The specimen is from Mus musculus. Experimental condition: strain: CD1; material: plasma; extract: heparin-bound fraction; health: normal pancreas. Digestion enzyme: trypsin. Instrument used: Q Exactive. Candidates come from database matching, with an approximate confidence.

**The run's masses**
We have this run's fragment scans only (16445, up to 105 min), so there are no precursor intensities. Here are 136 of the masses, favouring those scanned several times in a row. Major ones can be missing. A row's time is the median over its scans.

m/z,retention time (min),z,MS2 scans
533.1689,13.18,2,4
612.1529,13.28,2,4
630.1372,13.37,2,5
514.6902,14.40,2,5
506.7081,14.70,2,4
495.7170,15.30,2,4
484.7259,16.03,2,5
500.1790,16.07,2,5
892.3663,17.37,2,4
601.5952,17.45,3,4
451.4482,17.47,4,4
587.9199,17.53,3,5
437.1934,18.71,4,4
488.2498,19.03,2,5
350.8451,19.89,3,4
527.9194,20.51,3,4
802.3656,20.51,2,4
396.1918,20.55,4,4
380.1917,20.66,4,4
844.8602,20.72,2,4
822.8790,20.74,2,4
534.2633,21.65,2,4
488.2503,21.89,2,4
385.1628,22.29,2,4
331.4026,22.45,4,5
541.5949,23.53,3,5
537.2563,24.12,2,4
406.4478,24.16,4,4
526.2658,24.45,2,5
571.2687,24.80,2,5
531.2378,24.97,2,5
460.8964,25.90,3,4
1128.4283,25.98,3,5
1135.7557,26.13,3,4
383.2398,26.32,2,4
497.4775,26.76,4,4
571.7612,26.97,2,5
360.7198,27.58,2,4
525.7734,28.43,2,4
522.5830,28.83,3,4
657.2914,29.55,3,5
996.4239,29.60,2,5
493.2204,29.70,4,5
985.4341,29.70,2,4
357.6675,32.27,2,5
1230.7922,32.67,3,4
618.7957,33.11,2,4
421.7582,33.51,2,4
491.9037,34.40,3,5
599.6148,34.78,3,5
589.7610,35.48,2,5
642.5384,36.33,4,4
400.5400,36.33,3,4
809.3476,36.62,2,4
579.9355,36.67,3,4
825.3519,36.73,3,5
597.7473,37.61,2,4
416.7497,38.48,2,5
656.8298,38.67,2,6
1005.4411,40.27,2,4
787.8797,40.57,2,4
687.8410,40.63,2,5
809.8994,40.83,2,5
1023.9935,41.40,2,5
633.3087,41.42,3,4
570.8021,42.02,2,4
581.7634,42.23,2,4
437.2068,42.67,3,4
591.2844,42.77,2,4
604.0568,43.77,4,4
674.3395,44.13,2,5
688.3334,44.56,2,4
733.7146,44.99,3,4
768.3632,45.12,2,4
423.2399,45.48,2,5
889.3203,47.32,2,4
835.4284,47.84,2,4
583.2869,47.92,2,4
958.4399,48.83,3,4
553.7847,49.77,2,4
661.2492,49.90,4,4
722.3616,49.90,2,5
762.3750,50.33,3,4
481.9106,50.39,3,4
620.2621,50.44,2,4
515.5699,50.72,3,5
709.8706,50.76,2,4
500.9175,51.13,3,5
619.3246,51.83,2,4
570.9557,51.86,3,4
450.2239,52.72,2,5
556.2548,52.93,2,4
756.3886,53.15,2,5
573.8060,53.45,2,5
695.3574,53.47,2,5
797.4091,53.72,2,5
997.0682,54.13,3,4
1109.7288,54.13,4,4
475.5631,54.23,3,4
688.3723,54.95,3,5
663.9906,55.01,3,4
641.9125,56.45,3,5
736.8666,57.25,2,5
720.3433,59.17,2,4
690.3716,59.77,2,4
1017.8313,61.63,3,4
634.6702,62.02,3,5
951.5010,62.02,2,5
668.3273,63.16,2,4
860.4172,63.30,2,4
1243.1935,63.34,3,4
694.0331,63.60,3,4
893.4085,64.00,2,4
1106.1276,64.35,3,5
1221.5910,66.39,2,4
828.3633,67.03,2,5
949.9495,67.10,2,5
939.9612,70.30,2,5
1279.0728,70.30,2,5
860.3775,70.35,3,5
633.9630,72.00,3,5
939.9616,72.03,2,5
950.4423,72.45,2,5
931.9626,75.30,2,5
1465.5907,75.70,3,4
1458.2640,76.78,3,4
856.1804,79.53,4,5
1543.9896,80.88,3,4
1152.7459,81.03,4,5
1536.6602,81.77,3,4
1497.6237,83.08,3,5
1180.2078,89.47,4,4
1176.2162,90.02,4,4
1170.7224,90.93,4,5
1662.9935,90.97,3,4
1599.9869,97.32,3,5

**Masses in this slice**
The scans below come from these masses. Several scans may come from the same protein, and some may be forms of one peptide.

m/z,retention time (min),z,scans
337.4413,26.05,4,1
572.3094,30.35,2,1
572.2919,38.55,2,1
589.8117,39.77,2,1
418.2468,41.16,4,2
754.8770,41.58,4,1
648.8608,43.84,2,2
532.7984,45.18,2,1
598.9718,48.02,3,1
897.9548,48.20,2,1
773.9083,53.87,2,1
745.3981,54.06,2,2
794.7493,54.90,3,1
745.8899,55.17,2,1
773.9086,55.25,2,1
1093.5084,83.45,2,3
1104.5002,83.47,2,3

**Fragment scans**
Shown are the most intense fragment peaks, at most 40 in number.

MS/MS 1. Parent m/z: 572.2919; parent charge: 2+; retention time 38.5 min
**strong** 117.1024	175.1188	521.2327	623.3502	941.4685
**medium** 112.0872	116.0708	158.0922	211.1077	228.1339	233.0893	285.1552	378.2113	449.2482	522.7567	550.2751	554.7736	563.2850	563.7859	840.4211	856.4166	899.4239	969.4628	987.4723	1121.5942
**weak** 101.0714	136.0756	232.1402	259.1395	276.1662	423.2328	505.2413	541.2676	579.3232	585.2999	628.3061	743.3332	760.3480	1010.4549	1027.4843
ID: VQGVDYLATR and a sodium ion in place of a proton (+21.982 Da), position not fixed by the fragments, fairly confident
Source protein: Inter alpha-trypsin inhibitor, heavy chain 4 (Itih4, A6X935)
Labelled peaks: {"y1": 175.1188, "y2": 276.1662, "y5": 623.3502, "y9^2": 522.7567, "b2": 228.1339, "b3": 285.1552, "b5": 521.2327, "b9": 969.4628, "y1-NH3": 158.0922, "y2-NH3": 259.1395, "y6-NH3": 743.3332, "y8-NH3": 899.4239, "y9-NH3": 1027.4843, "b2-NH3": 211.1077, "a9": 941.4685, "precursor-H2O^2": 563.2850, "Imm-Q": 101.0714, "Imm-R-NH3": 112.0872, "Imm-Y": 136.0756, "precursor-H2O^2 13C": 563.7859}

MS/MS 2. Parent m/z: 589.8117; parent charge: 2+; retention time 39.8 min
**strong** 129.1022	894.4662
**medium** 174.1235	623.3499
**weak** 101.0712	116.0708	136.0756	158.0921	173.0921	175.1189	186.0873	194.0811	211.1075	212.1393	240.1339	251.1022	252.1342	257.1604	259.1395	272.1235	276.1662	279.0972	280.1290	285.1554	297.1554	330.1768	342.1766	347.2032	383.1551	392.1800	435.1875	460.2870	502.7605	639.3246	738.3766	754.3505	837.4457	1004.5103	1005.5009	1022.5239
Compared with scan 1, the neutral mass is about 35.04 Da heavier. Recurring here: scan 1's y1, y2 and y5. Shifted by that mass: that scan's b9 to 1004.5103.
ID: (cam)-VQGVDYLATR, fairly confident
Source protein: Inter alpha-trypsin inhibitor, heavy chain 4 (Itih4, A6X935)
Labelled peaks: {"y1": 175.1189, "y2": 276.1662, "y3": 347.2032, "y4": 460.2870, "y5": 623.3499, "y6": 738.3766, "y7": 837.4457, "y8": 894.4662, "y9": 1022.5239, "b2": 285.1554, "b3": 342.1766, "b9": 1004.5103, "y1-NH3": 158.0921, "y2-NH3": 259.1395, "y3-NH3": 330.1768, "y9-NH3": 1005.5009, "y9-H2O^2": 502.7605, "a1": 129.1022, "a2": 257.1604, "int AT": 173.0921, "int QG": 186.0873, "int DY-CO": 251.1022, "int GVD": 272.1235, "int DY": 279.0972, "int DYL": 392.1800, "int GVDY": 435.1875, "Imm-Q": 101.0712, "Imm-Y": 136.0756}

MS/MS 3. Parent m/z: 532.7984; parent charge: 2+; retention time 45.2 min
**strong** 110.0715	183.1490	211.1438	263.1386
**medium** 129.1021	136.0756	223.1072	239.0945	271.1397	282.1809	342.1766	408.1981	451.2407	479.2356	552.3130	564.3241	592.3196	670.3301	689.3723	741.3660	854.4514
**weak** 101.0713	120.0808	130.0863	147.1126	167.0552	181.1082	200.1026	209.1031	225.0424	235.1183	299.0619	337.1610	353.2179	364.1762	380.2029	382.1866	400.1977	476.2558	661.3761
ID: LPLAAQAHPF, confident
Source protein: Inter alpha-trypsin inhibitor, heavy chain 4 (Itih4, A6X935)
Labelled peaks: {"y2": 263.1386, "y3": 400.1977, "y6": 670.3301, "y7": 741.3660, "y8": 854.4514, "y9^2": 476.2558, "b2": 211.1438, "y3-H2O": 382.1866, "a2": 183.1490, "int AH-CO": 181.1082, "int AQ": 200.1026, "int AH": 209.1031, "int HP": 235.1183, "int AAQ": 271.1397, "int PLA": 282.1809, "int QAH": 337.1610, "int AAQA": 342.1766, "int PLAA": 353.2179, "int AQAH": 408.1981, "int PLAAQA": 552.3130, "Imm-Q": 101.0713, "Imm-H": 110.0715, "Imm-F": 120.0808}

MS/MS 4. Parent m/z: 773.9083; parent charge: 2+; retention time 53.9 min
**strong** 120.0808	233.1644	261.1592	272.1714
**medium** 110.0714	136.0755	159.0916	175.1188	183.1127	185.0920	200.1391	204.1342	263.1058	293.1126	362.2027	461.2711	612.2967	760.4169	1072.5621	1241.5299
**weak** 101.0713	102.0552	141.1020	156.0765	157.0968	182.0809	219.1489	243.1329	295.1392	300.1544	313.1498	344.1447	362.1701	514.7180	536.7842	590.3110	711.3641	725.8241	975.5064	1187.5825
ID: no peptide assigned

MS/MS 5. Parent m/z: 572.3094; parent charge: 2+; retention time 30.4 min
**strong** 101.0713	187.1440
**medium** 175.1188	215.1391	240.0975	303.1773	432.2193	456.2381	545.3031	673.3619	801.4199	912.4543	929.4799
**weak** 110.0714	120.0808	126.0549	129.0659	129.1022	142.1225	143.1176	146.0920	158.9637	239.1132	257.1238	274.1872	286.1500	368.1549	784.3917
ID: TIQQQLEQR, confident
Source protein: Inter alpha-trypsin inhibitor, heavy chain 4 (Itih4, A6X935)
Labelled peaks: {"y1": 175.1188, "y2": 303.1773, "y3": 432.2193, "y4": 545.3031, "y5": 673.3619, "y6": 801.4199, "y7": 929.4799, "b2": 215.1391, "y2-NH3": 286.1500, "y6-NH3": 784.3917, "y7-NH3": 912.4543, "y7-H2O^2": 456.2381, "a2": 187.1440, "int QQ": 257.1238, "Imm-Q": 101.0713}

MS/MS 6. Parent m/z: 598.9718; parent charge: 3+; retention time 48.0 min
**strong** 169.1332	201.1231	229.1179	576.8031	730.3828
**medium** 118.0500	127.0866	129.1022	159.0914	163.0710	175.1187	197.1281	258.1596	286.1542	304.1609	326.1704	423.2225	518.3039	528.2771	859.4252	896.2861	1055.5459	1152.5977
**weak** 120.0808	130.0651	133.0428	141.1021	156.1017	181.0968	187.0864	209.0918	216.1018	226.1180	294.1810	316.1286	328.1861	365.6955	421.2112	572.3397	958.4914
ID: DIVWEPPVEPDNTKR, confident
Source protein: Inter alpha-trypsin inhibitor, heavy chain 4 (Itih4, A6X935)
Labelled peaks: {"y1": 175.1187, "y4": 518.3039, "y6": 730.3828, "y6^2": 365.6955, "y7": 859.4252, "y8": 958.4914, "y9": 1055.5459, "y9^2": 528.2771, "y10": 1152.5977, "y10^2": 576.8031, "b2": 229.1179, "b3": 328.1861, "y7-H2O^2": 421.2112, "a2": 201.1231, "int PV-CO": 169.1332, "int PV": 197.1281, "int VW-CO": 258.1596, "int VW": 286.1542, "int PPV": 294.1810, "int WE": 316.1286, "int PVE": 326.1704, "int EPPV": 423.2225, "Imm-W": 159.0914}

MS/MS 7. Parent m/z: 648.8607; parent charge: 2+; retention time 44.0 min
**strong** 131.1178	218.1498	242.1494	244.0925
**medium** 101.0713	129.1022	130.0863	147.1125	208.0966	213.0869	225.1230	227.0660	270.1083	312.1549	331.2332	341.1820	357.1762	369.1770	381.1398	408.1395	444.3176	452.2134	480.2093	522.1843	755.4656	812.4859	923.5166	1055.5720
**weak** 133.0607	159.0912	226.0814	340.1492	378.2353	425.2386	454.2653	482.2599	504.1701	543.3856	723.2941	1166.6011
ID: LQDQGPDVLLAK, confident
Source protein: Inter alpha-trypsin inhibitor, heavy chain 4 (Itih4, A6X935)
Labelled peaks: {"y1": 147.1125, "y2": 218.1498, "y3": 331.2332, "y4": 444.3176, "y5": 543.3856, "y7": 755.4656, "y7^2": 378.2353, "y8": 812.4859, "y10": 1055.5720, "b2": 242.1494, "b3": 357.1762, "y1-H2O": 129.1022, "y1-NH3": 130.0863, "y9-NH3": 923.5166, "y11-NH3": 1166.6011, "b2-NH3": 225.1230, "b3-NH3": 340.1492, "int PD": 213.0869, "int QD": 244.0925, "int GPD": 270.1083, "int PDV": 312.1549, "int GPDV": 369.1770, "int PDVL": 425.2386, "Imm-Q": 101.0713}

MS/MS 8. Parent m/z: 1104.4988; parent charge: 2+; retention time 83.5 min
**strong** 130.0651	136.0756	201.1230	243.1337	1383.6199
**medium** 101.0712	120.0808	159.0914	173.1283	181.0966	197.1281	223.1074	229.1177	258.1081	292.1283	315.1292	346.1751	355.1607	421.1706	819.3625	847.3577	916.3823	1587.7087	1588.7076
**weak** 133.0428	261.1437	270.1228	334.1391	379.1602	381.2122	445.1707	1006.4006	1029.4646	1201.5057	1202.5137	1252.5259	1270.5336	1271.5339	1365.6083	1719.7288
ID: LSYQEGFPGAEISC(cam)WTVEI and a sodium ion in place of a proton (+21.982 Da), position not fixed by the fragments, tentative
Source protein: Inter alpha-trypsin inhibitor, heavy chain 4 (Itih4, A6X935), if the peptide is right
Labelled peaks: {"y7": 916.3823, "y8": 1029.4646, "y12": 1383.6199, "y14": 1587.7087, "b2": 201.1230, "y12-H2O": 1365.6083, "b3-H2O": 346.1751, "a2": 173.1283, "int EI": 243.1337, "int QE": 258.1081, "int YQ": 292.1283, "int QEG": 315.1292, "int EGF": 334.1391, "int PGAE": 355.1607, "int SYQ": 379.1602, "int YQE": 421.1706, "Imm-Q": 101.0712, "Imm-F": 120.0808, "Imm-C(cam)": 133.0428, "Imm-Y": 136.0756, "Imm-W": 159.0914, "y14 13C": 1588.7076}

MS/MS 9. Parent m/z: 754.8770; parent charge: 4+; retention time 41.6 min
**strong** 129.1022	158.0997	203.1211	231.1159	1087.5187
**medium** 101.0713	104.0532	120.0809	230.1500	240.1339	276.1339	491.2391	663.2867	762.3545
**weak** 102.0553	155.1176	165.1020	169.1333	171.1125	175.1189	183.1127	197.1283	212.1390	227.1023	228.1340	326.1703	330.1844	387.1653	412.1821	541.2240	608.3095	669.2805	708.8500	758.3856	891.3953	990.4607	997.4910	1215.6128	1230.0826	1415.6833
ID: MVVTKPEGQEQFQVAEKPVEVGDGMQR, fairly confident
Source protein: Inter alpha-trypsin inhibitor, heavy chain 4 (Itih4, A6X935)
Labelled peaks: {"y1": 175.1189, "y4": 491.2391, "y6": 663.2867, "y7": 762.3545, "y8": 891.3953, "y9": 990.4607, "y10": 1087.5187, "y11": 1215.6128, "y11^2": 608.3095, "y13": 1415.6833, "b2": 231.1159, "b3": 330.1844, "a2": 203.1211, "int PV-CO": 169.1333, "int VA": 171.1125, "int PV": 197.1283, "int TK-H2O": 212.1390, "int PE": 227.1023, "int QV": 228.1340, "int TK": 230.1500, "int QF": 276.1339, "int PVE": 326.1703, "int PEGQ": 412.1821, "int PEGQE": 541.2240, "int PEGQEQ": 669.2805, "Imm-Q": 101.0713, "Imm-E": 102.0553, "Imm-M": 104.0532, "Imm-F": 120.0809}

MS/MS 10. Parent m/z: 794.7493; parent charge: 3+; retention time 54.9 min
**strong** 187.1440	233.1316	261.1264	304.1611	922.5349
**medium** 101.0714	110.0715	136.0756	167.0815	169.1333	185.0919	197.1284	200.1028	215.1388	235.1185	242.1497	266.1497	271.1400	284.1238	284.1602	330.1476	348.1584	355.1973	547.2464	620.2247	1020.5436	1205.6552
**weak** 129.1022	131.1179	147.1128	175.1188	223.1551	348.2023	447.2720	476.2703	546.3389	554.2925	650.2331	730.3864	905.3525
ID: M(ox)LSLPSVAAQYPADPHLVVTEK, fairly confident
Source protein: Inter alpha-trypsin inhibitor, heavy chain 4 (Itih4, A6X935)
Labelled peaks: {"y1": 147.1128, "y4": 476.2703, "y8": 922.5349, "y11": 1205.6552, "b2": 261.1264, "b3": 348.1584, "y1-H2O": 129.1022, "y9-NH3": 1020.5436, "b2-CH4SO": 197.1284, "b3-CH4SO": 284.1602, "b3-H2O": 330.1476, "a2": 233.1316, "int VAA": 242.1497, "int AAQ": 271.1400, "int PAD": 284.1238, "int PHL": 348.2023, "int PSVA": 355.1973, "int PHLV": 447.2720, "int PHLVV": 546.3389, "int PSVAAQ": 554.2925, "Imm-Q": 101.0714, "Imm-H": 110.0715, "Imm-Y": 136.0756}

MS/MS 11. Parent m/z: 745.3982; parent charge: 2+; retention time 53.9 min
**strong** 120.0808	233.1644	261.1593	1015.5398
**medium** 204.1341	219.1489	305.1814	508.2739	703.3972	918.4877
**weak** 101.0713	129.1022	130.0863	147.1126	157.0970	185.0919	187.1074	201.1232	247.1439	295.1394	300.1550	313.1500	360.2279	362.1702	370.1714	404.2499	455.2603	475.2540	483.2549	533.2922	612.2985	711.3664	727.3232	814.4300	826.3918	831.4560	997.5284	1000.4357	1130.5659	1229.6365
ID: LFVDPSQGLEVTGK, confident
Source protein: Inter alpha-trypsin inhibitor, heavy chain 4 (Itih4, A6X935)
Labelled peaks: {"y1": 147.1126, "y2": 204.1341, "y3": 305.1814, "y4": 404.2499, "y5": 533.2922, "y7": 703.3972, "y8": 831.4560, "y9": 918.4877, "y10": 1015.5398, "y10^2": 508.2739, "y11": 1130.5659, "y12": 1229.6365, "b2": 261.1593, "b3": 360.2279, "b4": 475.2540, "y1-H2O": 129.1022, "y1-NH3": 130.0863, "y2-NH3": 187.1074, "y8-NH3": 814.4300, "y10-H2O": 997.5284, "a2": 233.1644, "int PS-CO": 157.0970, "int PS": 185.0919, "int VT": 201.1232, "int FV-CO": 219.1489, "int FV": 247.1439, "int PSQ-H2O": 295.1394, "int GLE": 300.1550, "int PSQ": 313.1500, "int FVD": 362.1702, "int PSQG": 370.1714, "int PSQGL": 483.2549, "int PSQGLE": 612.2985, "Imm-Q": 101.0713, "Imm-F": 120.0808}

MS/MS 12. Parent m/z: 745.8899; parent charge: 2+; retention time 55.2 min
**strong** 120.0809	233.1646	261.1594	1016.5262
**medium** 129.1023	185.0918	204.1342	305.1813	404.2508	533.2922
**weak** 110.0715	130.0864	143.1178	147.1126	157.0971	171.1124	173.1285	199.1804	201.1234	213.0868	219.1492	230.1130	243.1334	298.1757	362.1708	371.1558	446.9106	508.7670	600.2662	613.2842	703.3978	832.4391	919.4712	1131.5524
Compared with scan 11, this peptide measures about 0.98 Da heavier. The peaks in common include that scan's b2, y1, y2, y3, y4, y5 and y7. Shifted by that mass, divided by the ion's charge: that scan's y8 to 832.4391, y9 to 919.4712, y10 to 1016.5262, y10^2 to 508.7670, y11 to 1131.5524.
ID: LFVDPSQ(deam)GLEVTGK, confident
Source protein: Inter alpha-trypsin inhibitor, heavy chain 4 (Itih4, A6X935)
Labelled peaks: {"y1": 147.1126, "y2": 204.1342, "y3": 305.1813, "y4": 404.2508, "y5": 533.2922, "y7": 703.3978, "y8": 832.4391, "y9": 919.4712, "y10": 1016.5262, "y10^2": 508.7670, "y11": 1131.5524, "b2": 261.1594, "y1-H2O": 129.1023, "y1-NH3": 130.0864, "a2": 233.1646, "int GL-CO": 143.1178, "int PS-CO": 157.0971, "int GL": 171.1124, "int VT-CO": 173.1285, "int PS": 185.0918, "int VT": 201.1234, "int DP": 213.0868, "int LE": 243.1334, "int FVD": 362.1708, "int PSQ(deam)G": 371.1558, "int PSQ(deam)GLE": 613.2842, "Imm-F": 120.0809}

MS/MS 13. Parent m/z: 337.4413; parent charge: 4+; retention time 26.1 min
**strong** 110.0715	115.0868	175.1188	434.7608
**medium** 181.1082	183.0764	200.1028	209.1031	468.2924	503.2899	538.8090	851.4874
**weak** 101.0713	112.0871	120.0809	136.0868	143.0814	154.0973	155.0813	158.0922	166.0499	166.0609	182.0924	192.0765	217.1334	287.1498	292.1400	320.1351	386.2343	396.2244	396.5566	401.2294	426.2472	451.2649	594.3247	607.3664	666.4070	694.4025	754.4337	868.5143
ID: AAQAHPFRPPVR, confident
Source protein: Inter alpha-trypsin inhibitor, heavy chain 4 (Itih4, A6X935)
Labelled peaks: {"y1": 175.1188, "y4": 468.2924, "y6^2": 386.2343, "y7": 868.5143, "y7^2": 434.7608, "y8^2": 503.2899, "y9^2": 538.8090, "b2": 143.0814, "y1-NH3": 158.0922, "y4-NH3": 451.2649, "y5-NH3": 607.3664, "y6-NH3": 754.4337, "y7-NH3": 851.4874, "y7-NH3^2": 426.2472, "y10-NH3^2": 594.3247, "a2": 115.0868, "int AH-CO": 181.1082, "int AQ": 200.1028, "int AH": 209.1031, "int PFR": 401.2294, "int PFRPPV": 694.4025, "Imm-Q": 101.0713, "Imm-H": 110.0715, "Imm-R-NH3": 112.0871, "Imm-F": 120.0809}

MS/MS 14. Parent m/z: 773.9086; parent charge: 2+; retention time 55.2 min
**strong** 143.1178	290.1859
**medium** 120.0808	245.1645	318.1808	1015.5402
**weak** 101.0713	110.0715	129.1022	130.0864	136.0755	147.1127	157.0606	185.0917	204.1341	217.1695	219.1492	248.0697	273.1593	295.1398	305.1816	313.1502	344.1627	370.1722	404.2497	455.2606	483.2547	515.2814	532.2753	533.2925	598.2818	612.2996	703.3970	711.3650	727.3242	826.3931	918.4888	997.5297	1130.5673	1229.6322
Against scan 11, the neutral mass is about 57.02 Da heavier. The peaks in common include scan 11's y3, y4, y5, y7, y9, y10, y11 and y12. Moved by the same mass: that scan's b2 to 318.1808, b4 to 532.2753.
ID: (cam)-LFVDPSQGLEVTGK, leaning
Source protein: Inter alpha-trypsin inhibitor, heavy chain 4 (Itih4, A6X935), if the peptide is right
Labelled peaks: {"y1": 147.1127, "y2": 204.1341, "y3": 305.1816, "y4": 404.2497, "y5": 533.2925, "y7": 703.3970, "y9": 918.4888, "y10": 1015.5402, "y11": 1130.5673, "y12": 1229.6322, "b2": 318.1808, "b4": 532.2753, "y1-H2O": 129.1022, "y1-NH3": 130.0864, "y5-H2O": 515.2814, "y10-H2O": 997.5297, "a1": 143.1178, "a2": 290.1859, "int PS": 185.0917, "int PSQ-H2O": 295.1398, "int PSQ": 313.1502, "int PSQG": 370.1722, "int PSQGL": 483.2547, "int PSQGLE": 612.2996, "Imm-Q": 101.0713, "Imm-F": 120.0808}

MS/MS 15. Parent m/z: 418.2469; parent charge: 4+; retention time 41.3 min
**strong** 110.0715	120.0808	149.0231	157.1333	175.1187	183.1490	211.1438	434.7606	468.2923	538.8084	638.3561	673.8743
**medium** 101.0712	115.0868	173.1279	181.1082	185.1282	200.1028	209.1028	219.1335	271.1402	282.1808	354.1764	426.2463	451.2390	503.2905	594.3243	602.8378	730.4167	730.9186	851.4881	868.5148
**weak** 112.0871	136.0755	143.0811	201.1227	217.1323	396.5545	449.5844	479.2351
Against scan 13, this peptide measures about 323.22 Da heavier. Recurring here: that scan's y1, y4, y7, y7^2, y8^2 and y9^2.
ID: LPLAAQAHPFRPPVR, confident
Source protein: Inter alpha-trypsin inhibitor, heavy chain 4 (Itih4, A6X935)
Labelled peaks: {"y1": 175.1187, "y4": 468.2923, "y7": 868.5148, "y7^2": 434.7606, "y8^2": 503.2905, "y9^2": 538.8084, "y10^2": 602.8378, "y11^2": 638.3561, "y12^2": 673.8743, "y12^3": 449.5844, "y13^2": 730.4167, "b2": 211.1438, "y7-NH3": 851.4881, "y7-NH3^2": 426.2463, "y10-NH3^2": 594.3243, "a2": 183.1490, "int AA-CO": 115.0868, "int AA": 143.0811, "int LA-CO": 157.1333, "int AH-CO": 181.1082, "int LA": 185.1282, "int AQ": 200.1028, "int AH": 209.1028, "int AAQ": 271.1402, "int PLA": 282.1808, "Imm-Q": 101.0712, "Imm-H": 110.0715, "Imm-R-NH3": 112.0871, "Imm-F": 120.0808, "y13^2 13C": 730.9186}

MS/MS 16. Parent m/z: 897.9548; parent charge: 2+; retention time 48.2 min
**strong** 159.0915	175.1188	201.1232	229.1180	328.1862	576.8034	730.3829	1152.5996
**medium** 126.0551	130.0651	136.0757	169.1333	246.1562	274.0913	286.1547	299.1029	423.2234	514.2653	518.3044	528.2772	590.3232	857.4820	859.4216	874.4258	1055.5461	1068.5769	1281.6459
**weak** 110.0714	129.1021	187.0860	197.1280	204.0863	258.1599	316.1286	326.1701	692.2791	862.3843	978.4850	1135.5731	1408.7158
The same neutral mass as scan 6, in a different charge state and at about the same time. Shared peaks include scan 6's y1, y4, y6, y7, y9, y9^2, y10 and y10^2.
ID: DIVWEPPVEPDNTKR, confident
Source protein: Inter alpha-trypsin inhibitor, heavy chain 4 (Itih4, A6X935)
Labelled peaks: {"y1": 175.1188, "y4": 518.3044, "y6": 730.3829, "y7": 859.4216, "y9": 1055.5461, "y9^2": 528.2772, "y10": 1152.5996, "y10^2": 576.8034, "y11": 1281.6459, "b2": 229.1180, "b3": 328.1862, "b4": 514.2653, "y10-NH3": 1135.5731, "a2": 201.1232, "int PV-CO": 169.1333, "int PV": 197.1280, "int VW-CO": 258.1599, "int VW": 286.1547, "int WE": 316.1286, "int PVE": 326.1701, "int EPPV": 423.2234, "Imm-W": 159.0915}

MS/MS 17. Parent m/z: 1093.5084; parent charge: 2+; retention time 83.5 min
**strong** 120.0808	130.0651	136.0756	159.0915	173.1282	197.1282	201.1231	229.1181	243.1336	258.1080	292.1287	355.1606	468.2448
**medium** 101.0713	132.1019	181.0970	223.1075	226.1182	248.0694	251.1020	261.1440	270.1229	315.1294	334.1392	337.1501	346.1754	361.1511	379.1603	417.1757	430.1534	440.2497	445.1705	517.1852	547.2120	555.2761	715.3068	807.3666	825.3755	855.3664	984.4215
ID: LSYQEGFPGAEISC(cam)WTVEI, fairly confident
Source protein: Inter alpha-trypsin inhibitor, heavy chain 4 (Itih4, A6X935)
Labelled peaks: {"y1": 132.1019, "y2": 261.1440, "y6": 807.3666, "b2": 201.1231, "b7": 825.3755, "y2-H2O": 243.1336, "b3-H2O": 346.1754, "a2": 173.1282, "int PGA": 226.1182, "int GAE": 258.1080, "int QEG": 315.1294, "int EGF": 334.1392, "int PGAE": 355.1606, "int ISC(cam)": 361.1511, "int SYQ": 379.1603, "int PGAEI": 468.2448, "int PGAEIS": 555.2761, "Imm-Q": 101.0713, "Imm-F": 120.0808, "Imm-Y": 136.0756, "Imm-W": 159.0915}

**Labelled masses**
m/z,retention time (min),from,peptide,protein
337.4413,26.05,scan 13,AAQAHPFRPPVR,Itih4
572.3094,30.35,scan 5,TIQQQLEQR,Itih4
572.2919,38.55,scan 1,"VQGVDYLATR, carrying a sodium ion in place of a proton (+21.982 Da) at an undetermined site",Itih4
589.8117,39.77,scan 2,(cam)-VQGVDYLATR,Itih4
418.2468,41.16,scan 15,LPLAAQAHPFRPPVR,Itih4
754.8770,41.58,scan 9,MVVTKPEGQEQFQVAEKPVEVGDGMQR,Itih4
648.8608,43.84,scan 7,LQDQGPDVLLAK,Itih4
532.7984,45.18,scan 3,LPLAAQAHPF,Itih4
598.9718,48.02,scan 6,DIVWEPPVEPDNTKR,Itih4
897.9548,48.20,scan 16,DIVWEPPVEPDNTKR,Itih4
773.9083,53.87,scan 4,unassigned,-
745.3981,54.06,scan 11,LFVDPSQGLEVTGK,Itih4
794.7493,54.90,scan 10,M(ox)LSLPSVAAQYPADPHLVVTEK,Itih4
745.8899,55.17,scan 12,LFVDPSQ(deam)GLEVTGK,Itih4
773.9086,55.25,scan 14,(cam)-LFVDPSQGLEVTGK (uncertain),"Itih4, if the peptide is right"
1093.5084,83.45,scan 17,LSYQEGFPGAEISC(cam)WTVEI,Itih4
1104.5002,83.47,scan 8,"LSYQEGFPGAEISC(cam)WTVEI and a sodium ion in place of a proton (+21.982 Da), position not fixed by the fragments (only a guess)","Itih4, if the peptide is right"

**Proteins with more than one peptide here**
- Scans 1, 2, 3, 5, 6, 7, 9, 10, 11, 12, 13, 15, 16 and 17: 11 peptides of Inter alpha-trypsin inhibitor, heavy chain 4 (Itih4, A6X935). These scans cover residues 497-508, 552-560, 591-632, 706-727, 773-786, 893-907, 911-920 and 924-942 of its 942 residues. Scans 8 and 14 may belong here too.